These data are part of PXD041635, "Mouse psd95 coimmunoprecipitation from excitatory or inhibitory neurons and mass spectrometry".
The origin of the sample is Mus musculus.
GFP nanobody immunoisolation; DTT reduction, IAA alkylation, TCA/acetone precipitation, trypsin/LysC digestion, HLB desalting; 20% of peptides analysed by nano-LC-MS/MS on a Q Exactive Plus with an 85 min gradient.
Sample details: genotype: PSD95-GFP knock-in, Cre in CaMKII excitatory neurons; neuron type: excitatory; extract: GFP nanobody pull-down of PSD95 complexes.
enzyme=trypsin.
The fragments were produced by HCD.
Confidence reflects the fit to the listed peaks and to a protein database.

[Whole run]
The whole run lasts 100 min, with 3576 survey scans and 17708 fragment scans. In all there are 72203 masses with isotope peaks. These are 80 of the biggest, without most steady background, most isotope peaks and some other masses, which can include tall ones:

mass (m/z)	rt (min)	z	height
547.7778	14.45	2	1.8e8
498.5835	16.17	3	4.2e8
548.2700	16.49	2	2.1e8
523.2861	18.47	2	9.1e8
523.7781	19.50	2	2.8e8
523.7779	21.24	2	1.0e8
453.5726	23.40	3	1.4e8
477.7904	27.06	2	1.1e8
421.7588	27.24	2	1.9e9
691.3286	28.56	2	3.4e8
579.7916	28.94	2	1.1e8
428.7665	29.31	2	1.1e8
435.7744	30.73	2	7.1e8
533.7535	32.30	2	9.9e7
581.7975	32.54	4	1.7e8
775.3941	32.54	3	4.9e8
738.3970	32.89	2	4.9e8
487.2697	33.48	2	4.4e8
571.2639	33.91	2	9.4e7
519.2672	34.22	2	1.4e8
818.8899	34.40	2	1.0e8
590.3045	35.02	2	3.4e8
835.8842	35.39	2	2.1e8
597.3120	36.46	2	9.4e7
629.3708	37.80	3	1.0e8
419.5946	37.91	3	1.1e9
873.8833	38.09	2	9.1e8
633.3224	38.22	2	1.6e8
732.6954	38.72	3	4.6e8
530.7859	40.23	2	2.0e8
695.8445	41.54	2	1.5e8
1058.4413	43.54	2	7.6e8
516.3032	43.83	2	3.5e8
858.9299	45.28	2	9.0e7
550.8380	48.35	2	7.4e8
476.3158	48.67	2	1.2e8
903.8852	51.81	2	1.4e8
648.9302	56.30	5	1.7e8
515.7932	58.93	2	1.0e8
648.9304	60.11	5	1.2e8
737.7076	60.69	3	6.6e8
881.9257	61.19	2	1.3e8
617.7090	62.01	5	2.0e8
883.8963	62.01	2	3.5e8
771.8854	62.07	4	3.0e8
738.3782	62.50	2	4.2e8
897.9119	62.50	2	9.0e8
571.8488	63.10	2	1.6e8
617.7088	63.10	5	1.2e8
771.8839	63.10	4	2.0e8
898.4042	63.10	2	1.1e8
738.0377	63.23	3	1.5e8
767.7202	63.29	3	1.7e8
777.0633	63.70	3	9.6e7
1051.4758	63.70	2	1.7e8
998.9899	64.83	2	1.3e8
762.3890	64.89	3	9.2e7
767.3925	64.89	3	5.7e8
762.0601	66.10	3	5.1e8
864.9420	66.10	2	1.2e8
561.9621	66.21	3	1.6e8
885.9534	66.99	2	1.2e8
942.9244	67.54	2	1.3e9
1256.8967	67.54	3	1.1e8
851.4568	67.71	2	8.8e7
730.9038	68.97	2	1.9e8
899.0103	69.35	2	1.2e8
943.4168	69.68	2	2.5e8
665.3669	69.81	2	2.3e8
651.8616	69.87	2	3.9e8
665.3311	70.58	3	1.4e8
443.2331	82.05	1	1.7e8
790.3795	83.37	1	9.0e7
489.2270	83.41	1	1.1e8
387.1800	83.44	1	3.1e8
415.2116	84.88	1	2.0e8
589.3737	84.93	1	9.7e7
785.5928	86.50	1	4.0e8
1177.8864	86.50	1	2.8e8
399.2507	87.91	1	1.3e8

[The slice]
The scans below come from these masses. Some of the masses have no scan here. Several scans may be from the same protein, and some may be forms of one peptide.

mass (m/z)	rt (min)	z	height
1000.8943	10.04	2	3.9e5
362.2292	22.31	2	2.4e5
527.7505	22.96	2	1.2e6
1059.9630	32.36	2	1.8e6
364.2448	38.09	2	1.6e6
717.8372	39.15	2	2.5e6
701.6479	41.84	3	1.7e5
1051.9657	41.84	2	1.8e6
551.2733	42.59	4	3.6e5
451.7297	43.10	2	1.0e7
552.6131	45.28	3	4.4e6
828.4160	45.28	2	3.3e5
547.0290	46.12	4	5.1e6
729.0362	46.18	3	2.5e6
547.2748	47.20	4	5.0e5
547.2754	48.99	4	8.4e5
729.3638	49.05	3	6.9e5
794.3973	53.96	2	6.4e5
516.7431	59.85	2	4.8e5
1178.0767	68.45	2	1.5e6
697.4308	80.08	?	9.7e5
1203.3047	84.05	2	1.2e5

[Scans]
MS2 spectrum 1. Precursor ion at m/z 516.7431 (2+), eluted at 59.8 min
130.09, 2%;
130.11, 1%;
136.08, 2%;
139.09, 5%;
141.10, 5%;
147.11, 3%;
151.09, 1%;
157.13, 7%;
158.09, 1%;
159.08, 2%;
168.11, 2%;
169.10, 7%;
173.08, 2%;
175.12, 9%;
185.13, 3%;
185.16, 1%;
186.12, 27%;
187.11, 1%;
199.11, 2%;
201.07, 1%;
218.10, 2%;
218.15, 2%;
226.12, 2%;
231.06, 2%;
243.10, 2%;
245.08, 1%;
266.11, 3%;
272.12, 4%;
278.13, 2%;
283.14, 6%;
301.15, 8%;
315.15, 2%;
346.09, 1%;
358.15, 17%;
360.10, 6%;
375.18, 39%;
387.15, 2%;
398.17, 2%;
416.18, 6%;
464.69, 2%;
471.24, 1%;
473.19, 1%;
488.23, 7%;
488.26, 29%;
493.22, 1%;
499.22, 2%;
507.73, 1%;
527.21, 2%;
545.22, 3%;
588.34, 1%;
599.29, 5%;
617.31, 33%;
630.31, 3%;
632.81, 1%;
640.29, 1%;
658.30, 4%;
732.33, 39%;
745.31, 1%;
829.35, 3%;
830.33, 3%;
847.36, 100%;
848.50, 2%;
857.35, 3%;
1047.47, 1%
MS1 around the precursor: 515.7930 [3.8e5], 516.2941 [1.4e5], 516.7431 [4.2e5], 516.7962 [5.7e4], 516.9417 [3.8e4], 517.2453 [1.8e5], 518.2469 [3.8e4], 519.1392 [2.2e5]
Top candidate: GKDDEIPCR, very strong
Protein: Disks large-associated protein 1 (Dlgap1, Q9D415)
Peaks accounted for:
- y1-NH3, 158.09
- b2-H2O, 168.11
- b2-NH3, 169.10
- y1, 175.12
- b2, 186.12
- internal PC, 201.07
- internal DD, 231.06
- internal DE, 245.08
- y2, 278.13
- b3-H2O, 283.14
- b3, 301.15
- y3-NH3, 358.15
- internal DDE, 360.10
- y3, 375.18
- b4-H2O, 398.17
- b4, 416.18
- y4-NH3, 471.24
- internal DDEI, 473.19
- y8++, 488.23
- y4, 488.26
- precursor-H2O++, 507.73
- b5-H2O, 527.21
- b5, 545.22
- y5-H2O, 599.29
- y5, 617.31
- a6, 630.31
- b6-H2O, 640.29
- b6, 658.30
- y6, 732.33
- y7-H2O, 829.35
- y7-NH3, 830.33
- y7, 847.36

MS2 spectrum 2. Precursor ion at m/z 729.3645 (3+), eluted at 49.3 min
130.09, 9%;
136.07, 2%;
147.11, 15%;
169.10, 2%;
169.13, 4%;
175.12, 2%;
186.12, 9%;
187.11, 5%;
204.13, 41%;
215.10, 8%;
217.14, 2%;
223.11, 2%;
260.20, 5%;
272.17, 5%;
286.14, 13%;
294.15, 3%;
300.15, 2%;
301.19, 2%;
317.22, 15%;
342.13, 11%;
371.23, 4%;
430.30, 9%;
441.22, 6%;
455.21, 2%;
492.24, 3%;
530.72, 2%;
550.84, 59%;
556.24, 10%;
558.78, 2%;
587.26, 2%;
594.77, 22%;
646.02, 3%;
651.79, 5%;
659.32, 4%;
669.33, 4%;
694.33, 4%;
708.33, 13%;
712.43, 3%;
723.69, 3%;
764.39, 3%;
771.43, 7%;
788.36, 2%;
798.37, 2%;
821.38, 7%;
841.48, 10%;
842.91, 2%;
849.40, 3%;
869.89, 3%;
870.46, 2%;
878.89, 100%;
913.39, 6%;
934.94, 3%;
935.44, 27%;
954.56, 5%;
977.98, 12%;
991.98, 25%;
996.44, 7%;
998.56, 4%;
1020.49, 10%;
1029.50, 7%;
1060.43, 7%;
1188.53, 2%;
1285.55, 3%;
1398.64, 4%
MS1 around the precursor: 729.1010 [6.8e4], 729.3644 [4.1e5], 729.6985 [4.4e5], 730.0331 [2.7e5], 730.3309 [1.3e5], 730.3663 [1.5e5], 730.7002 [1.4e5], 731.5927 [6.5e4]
Top candidate: LMEREEREN(+0.98)NLPEDILGK, strong
Protein: Disks large-associated protein 1 (Dlgap1, Q9D415)
Peaks accounted for:
- y1-NH3, 130.09
- y1, 147.11
- y2-H2O, 186.12
- y2-NH3, 187.11
- y2, 204.13
- a2, 217.14
- y3, 317.22
- internal PED, 342.13
- y4, 430.30
- internal LPED, 455.21
- b9++, 594.77
- b10++, 651.79
- b5, 659.32
- b11++, 708.33
- precursor-NH3+++, 723.69
- y13++, 764.39
- y7, 771.43
- b6, 788.36
- b13++, 821.38
- b14-H2O++, 869.89
- b14++, 878.89
- b15++, 935.44
- b16++, 991.98
- y9, 998.56
- b17++, 1020.49
- b9, 1188.53
- b10-NH3, 1285.55
- b11-NH3, 1398.64

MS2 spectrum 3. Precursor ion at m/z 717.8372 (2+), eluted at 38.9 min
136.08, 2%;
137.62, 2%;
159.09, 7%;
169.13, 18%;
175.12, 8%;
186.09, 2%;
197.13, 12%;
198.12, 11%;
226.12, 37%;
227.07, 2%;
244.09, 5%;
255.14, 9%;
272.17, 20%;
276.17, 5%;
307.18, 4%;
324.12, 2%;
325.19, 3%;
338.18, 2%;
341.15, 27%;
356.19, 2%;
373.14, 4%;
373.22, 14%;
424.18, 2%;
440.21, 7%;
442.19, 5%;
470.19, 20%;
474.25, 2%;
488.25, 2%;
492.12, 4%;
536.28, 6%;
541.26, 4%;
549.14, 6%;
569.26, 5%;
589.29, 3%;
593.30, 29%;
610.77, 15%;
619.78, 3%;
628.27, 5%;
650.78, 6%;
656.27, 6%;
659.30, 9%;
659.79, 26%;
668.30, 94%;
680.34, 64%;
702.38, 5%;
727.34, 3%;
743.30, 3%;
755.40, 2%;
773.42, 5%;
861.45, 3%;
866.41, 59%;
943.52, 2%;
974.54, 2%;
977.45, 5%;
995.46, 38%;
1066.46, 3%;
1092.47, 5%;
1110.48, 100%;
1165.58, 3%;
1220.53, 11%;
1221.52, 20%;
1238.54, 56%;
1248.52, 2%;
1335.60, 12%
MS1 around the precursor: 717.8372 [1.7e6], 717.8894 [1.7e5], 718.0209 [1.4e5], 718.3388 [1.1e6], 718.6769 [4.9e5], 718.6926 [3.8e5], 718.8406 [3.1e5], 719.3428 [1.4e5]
Top candidate: VPQDEWSGYTPR, very strong
Protein: Disks large-associated protein 1 (Dlgap1, Q9D415)
Peaks accounted for:
- immonium Y, 136.08
- immonium W, 159.09
- a2, 169.13
- y1, 175.12
- b2, 197.13
- internal PQ-CO, 198.12
- internal PQ, 226.12
- internal QD, 244.09
- y2-NH3, 255.14
- y2, 272.17
- b3-H2O, 307.18
- b3, 325.19
- internal PQD, 341.15
- y3-NH3, 356.19
- internal QDE, 373.14
- y3, 373.22
- b4, 440.21
- internal PQDE, 470.19
- y4, 536.28
- a5, 541.26
- b5, 569.26
- y5, 593.30
- y10-H2O++, 610.77
- y10++, 619.78
- internal PQDEW, 656.27
- y11-H2O++, 659.30
- y11-NH3++, 659.79
- y11++, 668.30
- y6, 680.34
- internal PQDEWS, 743.30
- y7, 866.41
- y8-H2O, 977.45
- y8, 995.46
- y9-H2O, 1092.47
- y9, 1110.48
- y10-H2O, 1220.53
- y10-NH3, 1221.52
- y10, 1238.54
- y11, 1335.60

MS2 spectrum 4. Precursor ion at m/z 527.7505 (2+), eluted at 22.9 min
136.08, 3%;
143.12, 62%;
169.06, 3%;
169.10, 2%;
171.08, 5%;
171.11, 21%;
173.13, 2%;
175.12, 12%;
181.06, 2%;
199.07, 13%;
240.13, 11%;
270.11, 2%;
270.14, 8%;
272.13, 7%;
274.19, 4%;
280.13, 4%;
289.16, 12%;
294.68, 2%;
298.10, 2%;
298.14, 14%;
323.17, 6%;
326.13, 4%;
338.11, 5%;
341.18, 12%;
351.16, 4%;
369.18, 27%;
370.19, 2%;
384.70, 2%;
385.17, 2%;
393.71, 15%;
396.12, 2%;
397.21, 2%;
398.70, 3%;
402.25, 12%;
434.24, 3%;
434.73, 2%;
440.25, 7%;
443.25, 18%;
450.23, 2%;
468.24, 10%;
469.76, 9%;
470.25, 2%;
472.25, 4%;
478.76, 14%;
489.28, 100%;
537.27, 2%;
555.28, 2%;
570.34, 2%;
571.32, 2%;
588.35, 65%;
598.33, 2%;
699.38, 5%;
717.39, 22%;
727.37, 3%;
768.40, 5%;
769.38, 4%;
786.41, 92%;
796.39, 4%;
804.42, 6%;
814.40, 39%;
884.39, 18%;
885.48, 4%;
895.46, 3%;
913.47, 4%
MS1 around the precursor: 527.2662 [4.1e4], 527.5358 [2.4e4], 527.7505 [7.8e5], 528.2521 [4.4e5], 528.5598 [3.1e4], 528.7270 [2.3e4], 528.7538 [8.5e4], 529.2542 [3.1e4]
Top candidate: AVS(+79.97)EVSINR, very strong
Protein: Disks large-associated protein 1 (Dlgap1, Q9D415)
Peaks accounted for:
- a2, 143.12
- b2, 171.11
- y1, 175.12
- b3-H3PO4, 240.13
- y2-NH3, 272.13
- y2, 289.16
- y5++, 294.68
- b3, 338.11
- b4-H3PO4, 369.18
- y7-H3PO4++, 393.71
- internal VS(+79.97)E, 396.12
- y3, 402.25
- y8-H3PO4++, 443.25
- b5-H3PO4, 468.24
- y4-NH3, 472.25
- precursor-H3PO4++, 478.76
- y4, 489.28
- b6-H3PO4, 555.28
- y5-H2O, 570.34
- y5-NH3, 571.32
- y5, 588.35
- y6-H2O, 699.38
- y6, 717.39
- y7-H3PO4, 786.41
- y7, 884.39
- y8-H3PO4, 885.48

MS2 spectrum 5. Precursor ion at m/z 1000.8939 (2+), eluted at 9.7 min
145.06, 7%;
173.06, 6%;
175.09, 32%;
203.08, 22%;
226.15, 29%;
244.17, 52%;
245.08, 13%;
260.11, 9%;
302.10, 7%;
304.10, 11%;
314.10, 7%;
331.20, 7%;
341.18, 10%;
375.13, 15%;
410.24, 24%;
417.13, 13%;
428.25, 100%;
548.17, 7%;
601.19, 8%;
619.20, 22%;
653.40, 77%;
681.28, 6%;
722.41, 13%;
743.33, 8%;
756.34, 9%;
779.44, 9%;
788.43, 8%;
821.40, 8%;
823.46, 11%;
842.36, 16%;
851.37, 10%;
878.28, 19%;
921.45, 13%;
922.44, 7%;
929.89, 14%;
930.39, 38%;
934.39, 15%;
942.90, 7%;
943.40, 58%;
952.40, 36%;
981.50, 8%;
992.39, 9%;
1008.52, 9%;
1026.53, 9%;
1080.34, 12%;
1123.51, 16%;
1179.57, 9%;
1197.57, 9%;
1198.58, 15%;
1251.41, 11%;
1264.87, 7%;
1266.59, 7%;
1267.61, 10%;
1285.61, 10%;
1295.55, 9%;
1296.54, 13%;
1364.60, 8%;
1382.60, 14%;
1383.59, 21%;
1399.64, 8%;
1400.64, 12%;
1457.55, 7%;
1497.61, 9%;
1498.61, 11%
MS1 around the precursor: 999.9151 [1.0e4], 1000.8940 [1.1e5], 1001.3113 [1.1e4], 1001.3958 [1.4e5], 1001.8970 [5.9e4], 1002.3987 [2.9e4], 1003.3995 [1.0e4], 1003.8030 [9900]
Top candidate: AMGDEDSGDSDTS(+79.97)PKPSPK, very strong
Protein: Disks large-associated protein 1 (Dlgap1, Q9D415)
Peaks accounted for:
- internal SG, 145.06
- internal GD, 173.06
- a2, 175.09
- b2, 203.08
- y2-H2O, 226.15
- y2, 244.17
- internal DE, 245.08
- b3, 260.11
- internal GDE, 302.10
- internal MGD, 304.10
- y3, 331.20
- b4, 375.13
- y4-H2O, 410.24
- internal GDED, 417.13
- y4, 428.25
- b6-H2O, 601.19
- b6, 619.20
- y6, 653.40
- y7-H3PO4, 722.41
- y8-H3PO4, 823.46
- b9, 878.28
- y8, 921.45
- precursor-NH3++, 992.39
- b11, 1080.34
- y10, 1123.51
- y12-H3PO4, 1197.57
- y12, 1295.55
- y12 iso1, 1296.54
- y14-H3PO4, 1399.64
- y14-H3PO4 iso1, 1400.64
- y14, 1497.61
- y14 iso1, 1498.61

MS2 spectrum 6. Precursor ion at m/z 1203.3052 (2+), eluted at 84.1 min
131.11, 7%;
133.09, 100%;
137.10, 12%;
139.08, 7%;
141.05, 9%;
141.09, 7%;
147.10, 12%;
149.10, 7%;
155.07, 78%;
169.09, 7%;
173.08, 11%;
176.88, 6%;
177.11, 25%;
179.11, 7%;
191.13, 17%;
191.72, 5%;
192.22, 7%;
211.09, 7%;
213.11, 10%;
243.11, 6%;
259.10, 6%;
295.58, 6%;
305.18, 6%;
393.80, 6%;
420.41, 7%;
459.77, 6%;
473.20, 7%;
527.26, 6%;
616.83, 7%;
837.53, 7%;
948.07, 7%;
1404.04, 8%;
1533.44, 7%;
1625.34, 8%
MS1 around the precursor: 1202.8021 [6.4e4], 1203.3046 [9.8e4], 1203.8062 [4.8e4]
Top candidate: no confident match

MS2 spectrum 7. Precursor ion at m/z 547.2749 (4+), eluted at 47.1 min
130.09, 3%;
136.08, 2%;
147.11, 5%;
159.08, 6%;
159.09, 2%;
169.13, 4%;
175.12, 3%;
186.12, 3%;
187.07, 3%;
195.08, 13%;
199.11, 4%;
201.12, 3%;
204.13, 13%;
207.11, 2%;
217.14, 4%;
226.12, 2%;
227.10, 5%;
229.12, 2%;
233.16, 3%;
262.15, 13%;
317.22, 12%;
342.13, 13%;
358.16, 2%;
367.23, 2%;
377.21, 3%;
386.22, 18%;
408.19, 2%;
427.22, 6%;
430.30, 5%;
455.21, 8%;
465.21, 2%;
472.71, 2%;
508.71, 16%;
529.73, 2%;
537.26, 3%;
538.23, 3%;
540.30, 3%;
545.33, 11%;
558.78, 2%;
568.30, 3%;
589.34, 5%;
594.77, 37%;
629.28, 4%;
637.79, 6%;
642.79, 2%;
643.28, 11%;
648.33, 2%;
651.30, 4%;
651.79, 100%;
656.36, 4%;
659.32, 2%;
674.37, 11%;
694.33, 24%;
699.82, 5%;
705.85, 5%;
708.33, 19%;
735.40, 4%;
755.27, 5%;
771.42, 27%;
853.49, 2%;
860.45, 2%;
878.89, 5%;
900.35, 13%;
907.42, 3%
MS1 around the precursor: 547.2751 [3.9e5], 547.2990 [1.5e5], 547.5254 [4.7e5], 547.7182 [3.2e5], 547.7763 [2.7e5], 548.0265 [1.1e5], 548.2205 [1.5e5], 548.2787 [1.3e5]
The same neutral mass as scan 2, in a different charge state, but 2 min earlier. Shared peaks include that scan's b10++, b11++, b14++, y1, y2, y3, y4 and y7.
Top candidate: LMEREEREN(+0.98)NLPEDILGK, strong; else LMEREERENN(+0.98)LPEDILGK, very weak
Protein: Disks large-associated protein 1 (Dlgap1, Q9D415)
Peaks accounted for, taking the likeliest candidate:
- y1-NH3, 130.09
- y1, 147.11
- y2-H2O, 186.12
- internal PE-CO, 199.11
- internal DI-CO, 201.12
- y2, 204.13
- a2, 217.14
- internal PE, 227.10
- internal DI, 229.12
- y3, 317.22
- internal PED, 342.13
- internal EDI, 358.16
- y7-H2O++, 377.21
- y7++, 386.22
- y4, 430.30
- internal LPED, 455.21
- y5, 545.33
- internal PEDIL, 568.30
- b9++, 594.77
- b10-H2O++, 642.79
- b10-NH3++, 643.28
- b10++, 651.79
- y6-H2O, 656.36
- b5, 659.32
- y6, 674.37
- b11-NH3++, 699.82
- b11++, 708.33
- y7, 771.42
- b14++, 878.89

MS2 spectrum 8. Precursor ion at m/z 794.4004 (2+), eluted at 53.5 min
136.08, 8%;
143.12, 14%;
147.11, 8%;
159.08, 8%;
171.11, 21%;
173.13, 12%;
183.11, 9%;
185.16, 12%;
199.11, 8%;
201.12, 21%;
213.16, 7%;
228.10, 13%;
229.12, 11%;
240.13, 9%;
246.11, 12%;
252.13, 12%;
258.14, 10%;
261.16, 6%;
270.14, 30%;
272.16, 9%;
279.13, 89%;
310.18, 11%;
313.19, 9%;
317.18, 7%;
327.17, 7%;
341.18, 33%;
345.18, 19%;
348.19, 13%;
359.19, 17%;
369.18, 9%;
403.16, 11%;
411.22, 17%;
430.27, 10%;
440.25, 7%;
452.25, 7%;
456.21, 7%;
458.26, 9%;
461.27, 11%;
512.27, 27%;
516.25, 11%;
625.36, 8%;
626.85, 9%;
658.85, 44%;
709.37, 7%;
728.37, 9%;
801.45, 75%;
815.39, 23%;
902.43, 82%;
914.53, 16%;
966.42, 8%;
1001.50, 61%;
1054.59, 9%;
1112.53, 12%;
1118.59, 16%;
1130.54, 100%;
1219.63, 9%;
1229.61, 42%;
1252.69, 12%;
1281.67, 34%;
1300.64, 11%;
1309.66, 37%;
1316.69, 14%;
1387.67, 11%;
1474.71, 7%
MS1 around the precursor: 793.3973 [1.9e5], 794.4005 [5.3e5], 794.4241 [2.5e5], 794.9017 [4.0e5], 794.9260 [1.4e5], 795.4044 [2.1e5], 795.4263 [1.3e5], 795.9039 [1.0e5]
Top candidate: LSSAVEVSSCITTYK, very strong
Protein: Disks large-associated protein 1 (Dlgap1, Q9D415)
Peaks accounted for:
- immonium Y, 136.08
- internal AV-CO, 143.12
- y1, 147.11
- internal SA, 159.08
- internal AV, 171.11
- a2, 173.13
- b2-H2O, 183.11
- b2, 201.12
- internal SSA-H2O, 228.10
- internal VE, 229.12
- internal SAV-H2O, 240.13
- internal SSA, 246.11
- internal SAV, 258.14
- b3-H2O, 270.14
- y2, 310.18
- b4-H2O, 341.18
- internal SSAV, 345.18
- b4, 359.19
- y3, 411.22
- a5, 430.27
- b5-H2O, 440.25
- b5, 458.26
- y4, 512.27
- y5, 625.36
- y6, 728.37
- y7, 815.39
- y8, 902.43
- y9, 1001.50
- y10-H2O, 1112.53
- y10, 1130.54
- y11, 1229.61
- y12, 1300.64
- y13, 1387.67
- y14, 1474.71

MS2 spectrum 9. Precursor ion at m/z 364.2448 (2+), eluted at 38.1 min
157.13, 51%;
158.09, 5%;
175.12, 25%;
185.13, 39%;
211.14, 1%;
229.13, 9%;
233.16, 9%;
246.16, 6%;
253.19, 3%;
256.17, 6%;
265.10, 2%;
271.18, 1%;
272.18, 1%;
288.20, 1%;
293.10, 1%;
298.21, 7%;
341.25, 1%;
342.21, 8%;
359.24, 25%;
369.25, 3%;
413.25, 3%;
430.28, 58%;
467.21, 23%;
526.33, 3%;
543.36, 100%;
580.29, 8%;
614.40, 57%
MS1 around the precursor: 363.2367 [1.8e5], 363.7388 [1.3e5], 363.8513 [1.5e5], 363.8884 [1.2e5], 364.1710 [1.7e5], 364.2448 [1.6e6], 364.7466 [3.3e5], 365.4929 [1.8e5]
Top candidate: LALALAR, strong
Protein: Glutamate receptor ionotropic, kainate 5 (Grik5, Q61626) (or a close relative)
Peaks accounted for:
- a2, 157.13
- y1-NH3, 158.09
- y1, 175.12
- b2, 185.13
- y2-NH3, 229.13
- y2, 246.16
- internal ALA, 256.17
- y5++, 272.18
- b3, 298.21
- a4, 341.25
- y3-NH3, 342.21
- y3, 359.24
- b4, 369.25
- y4-NH3, 413.25
- y4, 430.28
- y5-NH3, 526.33
- y5, 543.36
- y6, 614.40

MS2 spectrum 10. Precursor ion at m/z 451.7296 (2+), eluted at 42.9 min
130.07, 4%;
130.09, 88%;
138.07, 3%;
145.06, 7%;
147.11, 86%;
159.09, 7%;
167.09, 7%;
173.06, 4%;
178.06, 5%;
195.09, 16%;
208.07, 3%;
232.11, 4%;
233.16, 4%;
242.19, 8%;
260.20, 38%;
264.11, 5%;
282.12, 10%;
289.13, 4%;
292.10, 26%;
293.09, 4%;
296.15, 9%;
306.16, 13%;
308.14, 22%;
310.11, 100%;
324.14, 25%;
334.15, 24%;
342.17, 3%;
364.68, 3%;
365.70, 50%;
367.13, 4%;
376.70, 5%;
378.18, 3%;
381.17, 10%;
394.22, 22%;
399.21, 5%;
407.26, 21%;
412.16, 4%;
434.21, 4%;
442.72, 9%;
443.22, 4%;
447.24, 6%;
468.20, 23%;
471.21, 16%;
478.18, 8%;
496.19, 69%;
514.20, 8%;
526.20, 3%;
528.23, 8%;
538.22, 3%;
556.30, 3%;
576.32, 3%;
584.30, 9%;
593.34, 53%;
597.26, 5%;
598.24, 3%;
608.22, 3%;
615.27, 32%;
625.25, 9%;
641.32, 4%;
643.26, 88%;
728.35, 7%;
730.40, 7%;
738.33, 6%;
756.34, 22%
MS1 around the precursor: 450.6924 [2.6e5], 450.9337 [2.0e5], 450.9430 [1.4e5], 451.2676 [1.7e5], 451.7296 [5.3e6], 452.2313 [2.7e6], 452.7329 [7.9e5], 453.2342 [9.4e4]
Top candidate: DGHWFLK, very strong
Protein: Disks large-associated protein 1 (Dlgap1, Q9D415)
Peaks accounted for:
- y1-NH3, 130.09
- a2, 145.06
- y1, 147.11
- immonium W, 159.09
- internal GH-CO, 167.09
- b2, 173.06
- internal GH, 195.09
- y2-H2O, 242.19
- y2, 260.20
- a3, 282.12
- b3-H2O, 292.10
- internal HW-CO, 296.15
- internal WF-CO, 306.16
- b3, 310.11
- internal HW, 324.14
- internal WF, 334.15
- y5++, 365.70
- internal GHW, 381.17
- y6++, 394.22
- y3, 407.26
- precursor-H2O++, 442.72
- precursor-NH3++, 443.22
- internal WFL, 447.24
- a4, 468.20
- internal HWF, 471.21
- b4-H2O, 478.18
- b4, 496.19
- internal GHWF, 528.23
- y4-NH3, 576.32
- internal HWFL, 584.30
- y4, 593.34
- a5, 615.27
- b5-H2O, 625.25
- b5, 643.26
- a6, 728.35
- y5, 730.40
- b6-H2O, 738.33
- b6, 756.34

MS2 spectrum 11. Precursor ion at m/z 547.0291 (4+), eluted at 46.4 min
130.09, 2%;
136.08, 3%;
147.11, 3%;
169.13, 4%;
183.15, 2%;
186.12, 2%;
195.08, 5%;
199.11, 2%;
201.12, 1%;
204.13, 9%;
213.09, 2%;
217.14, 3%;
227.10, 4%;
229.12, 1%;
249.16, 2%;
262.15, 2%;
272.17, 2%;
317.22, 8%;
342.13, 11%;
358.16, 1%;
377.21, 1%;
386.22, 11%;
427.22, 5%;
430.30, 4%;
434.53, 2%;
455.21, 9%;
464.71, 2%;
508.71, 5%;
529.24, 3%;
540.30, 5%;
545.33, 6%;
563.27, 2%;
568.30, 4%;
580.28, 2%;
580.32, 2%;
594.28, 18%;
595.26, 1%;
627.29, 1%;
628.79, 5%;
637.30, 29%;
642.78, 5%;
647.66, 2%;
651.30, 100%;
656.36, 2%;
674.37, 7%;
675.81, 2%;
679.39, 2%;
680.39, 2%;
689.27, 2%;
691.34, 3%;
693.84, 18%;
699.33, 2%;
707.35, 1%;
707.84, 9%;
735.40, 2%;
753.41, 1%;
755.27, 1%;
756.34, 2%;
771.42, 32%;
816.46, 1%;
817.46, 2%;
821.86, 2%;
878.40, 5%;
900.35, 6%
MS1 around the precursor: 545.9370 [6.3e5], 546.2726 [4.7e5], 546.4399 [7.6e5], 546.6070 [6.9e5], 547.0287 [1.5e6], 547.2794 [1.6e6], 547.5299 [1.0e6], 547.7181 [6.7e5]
Against scan 7, the neutral mass is about 0.98 Da lighter. Shared peaks include scan 7's y1, y2, y3, y4, y5, y6, y7 and y7++. Shifted by that mass, divided by the ion's charge: scan 7's b9++ to 594.28, b10++ to 651.30, b11++ to 707.84, b14++ to 878.40.
Top candidate: LMEREERENNLPEDILGK, very strong
Protein: Disks large-associated protein 1 (Dlgap1, Q9D415)
Peaks accounted for:
- y1-NH3, 130.09
- y1, 147.11
- y2-H2O, 186.12
- internal PE-CO, 199.11
- internal DI-CO, 201.12
- y2, 204.13
- a2, 217.14
- internal PE, 227.10
- internal DI, 229.12
- y3, 317.22
- internal PED, 342.13
- internal EDI, 358.16
- y7-H2O++, 377.21
- y7++, 386.22
- y4, 430.30
- b10+++, 434.53
- internal LPED, 455.21
- internal EREN, 529.24
- y5, 545.33
- internal PEDIL, 568.30
- b9++, 594.28
- b10-NH3++, 642.78
- y16+++, 647.66
- b10++, 651.30
- y6-H2O, 656.36
- y6, 674.37
- y17+++, 691.34
- b11-NH3++, 699.33
- b11++, 707.84
- y7-H2O, 753.41
- y7, 771.42
- b14++, 878.40

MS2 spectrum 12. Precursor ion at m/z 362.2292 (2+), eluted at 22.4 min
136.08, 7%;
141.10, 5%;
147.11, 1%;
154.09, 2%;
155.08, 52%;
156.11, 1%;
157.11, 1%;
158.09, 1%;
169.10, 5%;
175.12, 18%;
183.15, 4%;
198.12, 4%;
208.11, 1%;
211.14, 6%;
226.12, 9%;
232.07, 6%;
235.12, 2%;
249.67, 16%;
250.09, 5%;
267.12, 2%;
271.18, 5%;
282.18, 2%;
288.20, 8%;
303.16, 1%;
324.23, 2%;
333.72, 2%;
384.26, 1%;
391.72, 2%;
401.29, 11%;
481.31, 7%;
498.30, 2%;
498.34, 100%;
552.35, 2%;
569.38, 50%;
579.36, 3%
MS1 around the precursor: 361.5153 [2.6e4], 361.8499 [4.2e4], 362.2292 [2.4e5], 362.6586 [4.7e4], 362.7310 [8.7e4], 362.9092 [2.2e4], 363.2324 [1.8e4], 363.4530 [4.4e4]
Top candidate: GPAPLIR, very strong
Protein: Disks large-associated protein 1 (Dlgap1, Q9D415) (or a close relative)
Peaks accounted for:
- internal PA-CO, 141.10
- b2, 155.08
- y1-H2O, 157.11
- y1-NH3, 158.09
- internal PA, 169.10
- y1, 175.12
- internal PL-CO, 183.15
- a3, 198.12
- b3-H2O, 208.11
- internal PL, 211.14
- b3, 226.12
- y4++, 249.67
- y2-NH3, 271.18
- internal APL, 282.18
- y2, 288.20
- internal PLI, 324.23
- y6++, 333.72
- y3-NH3, 384.26
- y3, 401.29
- y4-NH3, 481.31
- y4, 498.34
- y5-NH3, 552.35
- y5, 569.38

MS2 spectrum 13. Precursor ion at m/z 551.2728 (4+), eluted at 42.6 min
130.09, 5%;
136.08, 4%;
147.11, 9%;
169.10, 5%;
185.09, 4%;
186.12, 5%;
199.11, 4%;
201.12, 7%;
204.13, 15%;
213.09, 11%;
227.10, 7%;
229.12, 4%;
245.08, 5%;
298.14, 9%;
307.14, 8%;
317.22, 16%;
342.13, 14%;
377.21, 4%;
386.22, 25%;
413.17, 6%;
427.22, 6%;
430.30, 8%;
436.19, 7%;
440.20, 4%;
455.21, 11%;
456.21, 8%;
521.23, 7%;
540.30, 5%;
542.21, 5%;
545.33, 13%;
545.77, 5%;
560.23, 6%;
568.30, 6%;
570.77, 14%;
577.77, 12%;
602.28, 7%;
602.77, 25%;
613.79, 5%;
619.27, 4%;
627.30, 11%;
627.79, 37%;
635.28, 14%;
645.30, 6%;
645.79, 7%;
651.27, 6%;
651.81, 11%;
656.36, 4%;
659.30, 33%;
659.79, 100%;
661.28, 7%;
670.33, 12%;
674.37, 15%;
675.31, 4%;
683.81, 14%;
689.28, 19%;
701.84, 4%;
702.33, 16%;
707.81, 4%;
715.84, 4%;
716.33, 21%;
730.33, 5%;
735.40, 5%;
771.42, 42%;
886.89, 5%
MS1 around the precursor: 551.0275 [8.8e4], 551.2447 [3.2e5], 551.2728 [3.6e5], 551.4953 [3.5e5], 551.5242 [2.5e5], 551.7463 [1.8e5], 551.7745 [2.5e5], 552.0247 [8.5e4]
Relative to scan 2, this peptide measures about 15.99 Da heavier. Recurring here: that scan's y1, y2, y3, y4 and y7. Moved by the same mass, divided by the ion's charge: that scan's b5 to 675.31, b9++ to 602.77, b10++ to 659.79, b11++ to 716.33, b14++ to 886.89.
Top candidate: LM(+15.99)EREEREN(+0.98)NLPEDILGK, weak; else LM(+15.99)EREERENN(+0.98)LPEDILGK, very weak
Protein: Disks large-associated protein 1 (Dlgap1, Q9D415)
Peaks accounted for, taking the likeliest candidate:
- y1-NH3, 130.09
- y1, 147.11
- y2-H2O, 186.12
- internal PE-CO, 199.11
- internal DI-CO, 201.12
- y2, 204.13
- internal PE, 227.10
- internal DI, 229.12
- internal EN(+0.98), 245.08
- y3, 317.22
- internal PED, 342.13
- y7-H2O++, 377.21
- y7++, 386.22
- y4, 430.30
- b10+++, 440.20
- internal LPED, 455.21
- y5, 545.33
- internal PEDIL, 568.30
- b9++, 602.77
- b10-NH3++, 651.27
- y6-H2O, 656.36
- b10++, 659.79
- y6, 674.37
- b5, 675.31
- b11-NH3++, 707.81
- b11++, 716.33
- y7, 771.42
- b14++, 886.89

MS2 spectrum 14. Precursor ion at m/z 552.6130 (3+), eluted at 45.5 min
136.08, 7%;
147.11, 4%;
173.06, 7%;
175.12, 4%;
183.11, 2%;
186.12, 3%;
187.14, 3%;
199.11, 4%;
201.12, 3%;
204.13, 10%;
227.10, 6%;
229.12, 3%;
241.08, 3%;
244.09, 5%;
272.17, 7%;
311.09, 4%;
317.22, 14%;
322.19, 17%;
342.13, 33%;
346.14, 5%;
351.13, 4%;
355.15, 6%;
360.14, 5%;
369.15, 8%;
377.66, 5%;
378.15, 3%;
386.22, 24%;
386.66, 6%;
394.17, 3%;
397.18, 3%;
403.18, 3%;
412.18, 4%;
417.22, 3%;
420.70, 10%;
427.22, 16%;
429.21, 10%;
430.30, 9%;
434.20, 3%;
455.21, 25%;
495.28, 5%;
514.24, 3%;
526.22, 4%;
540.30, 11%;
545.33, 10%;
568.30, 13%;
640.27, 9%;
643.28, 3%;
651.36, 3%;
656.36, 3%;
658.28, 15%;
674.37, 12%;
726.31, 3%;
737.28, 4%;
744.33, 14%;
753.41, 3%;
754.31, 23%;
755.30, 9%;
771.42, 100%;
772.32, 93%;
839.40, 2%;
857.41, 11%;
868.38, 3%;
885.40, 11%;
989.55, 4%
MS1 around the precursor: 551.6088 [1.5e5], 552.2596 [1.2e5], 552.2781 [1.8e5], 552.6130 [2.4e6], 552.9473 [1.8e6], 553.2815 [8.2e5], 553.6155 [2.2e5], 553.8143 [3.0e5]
Relative to scan 11, the neutral mass is about 529.27 Da lighter. Recurring here: scan 11's y1, y2, y3, y4, y5, y6, y7 and y7++. Shifted by that mass, divided by the ion's charge: that scan's b10++ to 386.66 (b6++ here).
Top candidate: EERENNLPEDILGK, very strong
Protein: Disks large-associated protein 1 (Dlgap1, Q9D415)
Peaks accounted for:
- y1, 147.11
- y2-H2O, 186.12
- internal PE-CO, 199.11
- internal DI-CO, 201.12
- y2, 204.13
- internal PE, 227.10
- internal DI, 229.12
- b2-H2O, 241.08
- internal EN, 244.09
- y3, 317.22
- internal PED, 342.13
- b6-H2O++, 377.66
- b6-NH3++, 378.15
- y7++, 386.22
- b6++, 386.66
- b3-H2O, 397.18
- y4, 430.30
- b7-H2O++, 434.20
- internal LPED, 455.21
- internal RENN, 514.24
- b4-H2O, 526.22
- y5, 545.33
- internal PEDIL, 568.30
- b5-H2O, 640.27
- y6-H2O, 656.36
- b5, 658.28
- y6, 674.37
- a6, 744.33
- y7-H2O, 753.41
- b6-H2O, 754.31
- b6-NH3, 755.30
- y7, 771.42
- b6, 772.32
- a7, 857.41
- b7-NH3, 868.38
- b7, 885.40

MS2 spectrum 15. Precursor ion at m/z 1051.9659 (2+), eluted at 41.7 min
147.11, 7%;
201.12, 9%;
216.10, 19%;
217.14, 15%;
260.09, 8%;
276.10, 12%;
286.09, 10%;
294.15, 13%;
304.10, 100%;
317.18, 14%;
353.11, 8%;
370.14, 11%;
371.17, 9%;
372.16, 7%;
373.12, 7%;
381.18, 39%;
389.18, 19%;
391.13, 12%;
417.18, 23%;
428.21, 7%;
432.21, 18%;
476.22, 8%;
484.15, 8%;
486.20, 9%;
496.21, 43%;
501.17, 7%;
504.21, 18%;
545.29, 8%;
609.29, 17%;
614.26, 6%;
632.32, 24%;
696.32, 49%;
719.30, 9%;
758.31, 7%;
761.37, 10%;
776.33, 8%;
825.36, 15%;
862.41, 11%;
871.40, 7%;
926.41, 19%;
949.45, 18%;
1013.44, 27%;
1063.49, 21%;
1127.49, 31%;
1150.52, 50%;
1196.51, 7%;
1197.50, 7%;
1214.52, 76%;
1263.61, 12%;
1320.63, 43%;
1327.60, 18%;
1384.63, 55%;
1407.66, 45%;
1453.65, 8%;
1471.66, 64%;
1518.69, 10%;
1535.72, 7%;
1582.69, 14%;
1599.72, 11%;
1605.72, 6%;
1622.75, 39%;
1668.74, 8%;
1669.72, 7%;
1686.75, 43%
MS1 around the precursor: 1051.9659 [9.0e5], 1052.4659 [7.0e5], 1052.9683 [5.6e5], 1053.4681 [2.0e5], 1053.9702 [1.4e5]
Top candidate: GDMISQSGLSNSTESLDSM(+15.99)K, very strong
Protein: Disks large-associated protein 1 (Dlgap1, Q9D415)
Peaks accounted for:
- y1, 147.11
- internal IS, 201.12
- internal SQ, 216.10
- a3, 276.10
- b3-H2O, 286.09
- y2, 294.15
- b3, 304.10
- y3-CH4SO, 317.18
- y3, 381.18
- a4, 389.18
- b4, 417.18
- y4-CH4SO, 432.21
- a5, 476.22
- b5-H2O, 486.20
- y4, 496.21
- b5, 504.21
- y5-CH4SO, 545.29
- y5, 609.29
- b6-H2O, 614.26
- y6-CH4SO, 632.32
- y6, 696.32
- b7, 719.30
- b8-H2O, 758.31
- y7-CH4SO, 761.37
- b8, 776.33
- y7, 825.36
- y8-CH4SO, 862.41
- b9-H2O, 871.40
- y8, 926.41
- y9-CH4SO, 949.45
- y9, 1013.44
- y10-CH4SO, 1063.49
- y10, 1127.49
- y11-CH4SO, 1150.52
- y11-H2O, 1196.51
- y11-NH3, 1197.50
- y11, 1214.52
- y12-CH4SO, 1263.61
- y13-CH4SO, 1320.63
- y12, 1327.60
- y13, 1384.63
- y14-CH4SO, 1407.66
- y14-H2O, 1453.65
- y14, 1471.66
- y15-CH4SO, 1535.72
- y15-NH3, 1582.69
- y15, 1599.72
- y16-CH4SO, 1622.75
- y16-H2O, 1668.74
- y16-NH3, 1669.72
- y16, 1686.75

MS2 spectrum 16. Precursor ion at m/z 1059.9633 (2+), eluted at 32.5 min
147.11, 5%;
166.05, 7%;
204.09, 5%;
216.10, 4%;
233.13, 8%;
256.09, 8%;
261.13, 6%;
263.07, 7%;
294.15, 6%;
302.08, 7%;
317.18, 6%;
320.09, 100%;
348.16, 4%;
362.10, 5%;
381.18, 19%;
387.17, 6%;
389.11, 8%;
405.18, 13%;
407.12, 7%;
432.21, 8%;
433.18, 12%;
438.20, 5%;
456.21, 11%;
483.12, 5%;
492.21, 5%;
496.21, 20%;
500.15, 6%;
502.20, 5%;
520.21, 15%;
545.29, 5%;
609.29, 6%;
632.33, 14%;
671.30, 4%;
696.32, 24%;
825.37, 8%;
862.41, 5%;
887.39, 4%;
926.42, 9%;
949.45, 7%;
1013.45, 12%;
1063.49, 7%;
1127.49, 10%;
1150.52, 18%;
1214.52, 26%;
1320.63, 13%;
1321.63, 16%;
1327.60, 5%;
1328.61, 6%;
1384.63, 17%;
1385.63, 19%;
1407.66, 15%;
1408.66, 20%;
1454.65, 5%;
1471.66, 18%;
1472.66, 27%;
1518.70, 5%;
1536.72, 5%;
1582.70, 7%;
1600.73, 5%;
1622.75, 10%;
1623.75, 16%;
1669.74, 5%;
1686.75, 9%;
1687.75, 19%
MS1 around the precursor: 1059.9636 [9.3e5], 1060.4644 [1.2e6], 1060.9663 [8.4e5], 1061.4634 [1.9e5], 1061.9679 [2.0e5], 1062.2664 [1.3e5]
Relative to scan 15, this peptide measures about 15.99 Da heavier. Shared peaks include scan 15's y8, y9, y10, y11, y12, y13, y14 and y16. Moved by the same mass: scan 15's b3 to 320.09, b4 to 433.18, b5 to 520.21.
Top candidate: GDM(+15.99)ISQSGLSNSTESLDSM(+15.99)K, very strong
Protein: Disks large-associated protein 1 (Dlgap1, Q9D415)
Peaks accounted for:
- y1, 147.11
- internal SQ, 216.10
- internal M(+15.99)I-CO, 233.13
- b3-CH4SO, 256.09
- internal M(+15.99)I, 261.13
- internal DM(+15.99), 263.07
- y2, 294.15
- b3-H2O, 302.08
- y3-CH4SO, 317.18
- b3, 320.09
- internal M(+15.99)IS, 348.16
- y3, 381.18
- a4, 405.18
- y4-CH4SO, 432.21
- b4, 433.18
- b5-CH4SO, 456.21
- a5, 492.21
- y4, 496.21
- b5-H2O, 502.20
- b5, 520.21
- y5-CH4SO, 545.29
- y5, 609.29
- y6-CH4SO, 632.33
- b7-CH4SO, 671.30
- y6, 696.32
- y7, 825.37
- y8-CH4SO, 862.41
- b9-H2O, 887.39
- y8, 926.42
- y9-CH4SO, 949.45
- y9, 1013.45
- y10-CH4SO, 1063.49
- y10, 1127.49
- y11-CH4SO, 1150.52
- y11, 1214.52
- y13-CH4SO, 1320.63
- y13-CH4SO iso1, 1321.63
- y12, 1327.60
- y12 iso1, 1328.61
- y13, 1384.63
- y13 iso1, 1385.63
- y14-CH4SO, 1407.66
- y14-CH4SO iso1, 1408.66
- y14, 1471.66
- y14 iso1, 1472.66
- y15-NH3, 1582.70
- y16-CH4SO, 1622.75
- y16-CH4SO iso1, 1623.75
- y16, 1686.75

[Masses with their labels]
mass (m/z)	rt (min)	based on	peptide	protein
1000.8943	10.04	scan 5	AMGDEDSGDSDTS(+79.97)PKPSPK	Dlgap1
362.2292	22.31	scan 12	GPAPLIR	Dlgap1 (or a close relative)
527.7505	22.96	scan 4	AVS(+79.97)EVSINR	Dlgap1
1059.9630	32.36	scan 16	GDM(+15.99)ISQSGLSNSTESLDSM(+15.99)K	Dlgap1
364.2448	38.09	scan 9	LALALAR	Grik5 (or a close relative)
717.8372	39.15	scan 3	VPQDEWSGYTPR	Dlgap1
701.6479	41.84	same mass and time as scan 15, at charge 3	GDMISQSGLSNSTESLDSM(+15.99)K	Dlgap1
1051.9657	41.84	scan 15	GDMISQSGLSNSTESLDSM(+15.99)K	Dlgap1
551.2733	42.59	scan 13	LM(+15.99)EREEREN(+0.98)NLPEDILGK (site uncertain)	Dlgap1
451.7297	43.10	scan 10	DGHWFLK	Dlgap1
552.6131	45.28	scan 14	EERENNLPEDILGK	Dlgap1
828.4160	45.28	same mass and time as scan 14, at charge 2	EERENNLPEDILGK	Dlgap1
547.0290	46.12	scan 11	LMEREERENNLPEDILGK	Dlgap1
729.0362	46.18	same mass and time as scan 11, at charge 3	LMEREERENNLPEDILGK	Dlgap1
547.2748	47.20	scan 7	LMEREEREN(+0.98)NLPEDILGK (site uncertain)	Dlgap1
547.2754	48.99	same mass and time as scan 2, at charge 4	LMEREEREN(+0.98)NLPEDILGK	Dlgap1
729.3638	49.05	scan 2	LMEREEREN(+0.98)NLPEDILGK	Dlgap1
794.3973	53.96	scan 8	LSSAVEVSSCITTYK	Dlgap1
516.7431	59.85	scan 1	GKDDEIPCR	Dlgap1
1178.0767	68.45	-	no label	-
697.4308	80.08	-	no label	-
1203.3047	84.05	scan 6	no label	-

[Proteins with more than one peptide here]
- Scans 1, 2, 3, 4, 5, 7, 8, 10, 11, 12, 13, 14, 15 and 16: 10 peptides of Disks large-associated protein 1 (Dlgap1, Q9D415). These scans cover residues 326-346, 356-374, 416-424, 541-555, 594-613, 807-813, 828-845 and 938-944 of its 992 residues. 1 of the peptides could also come from a close relative.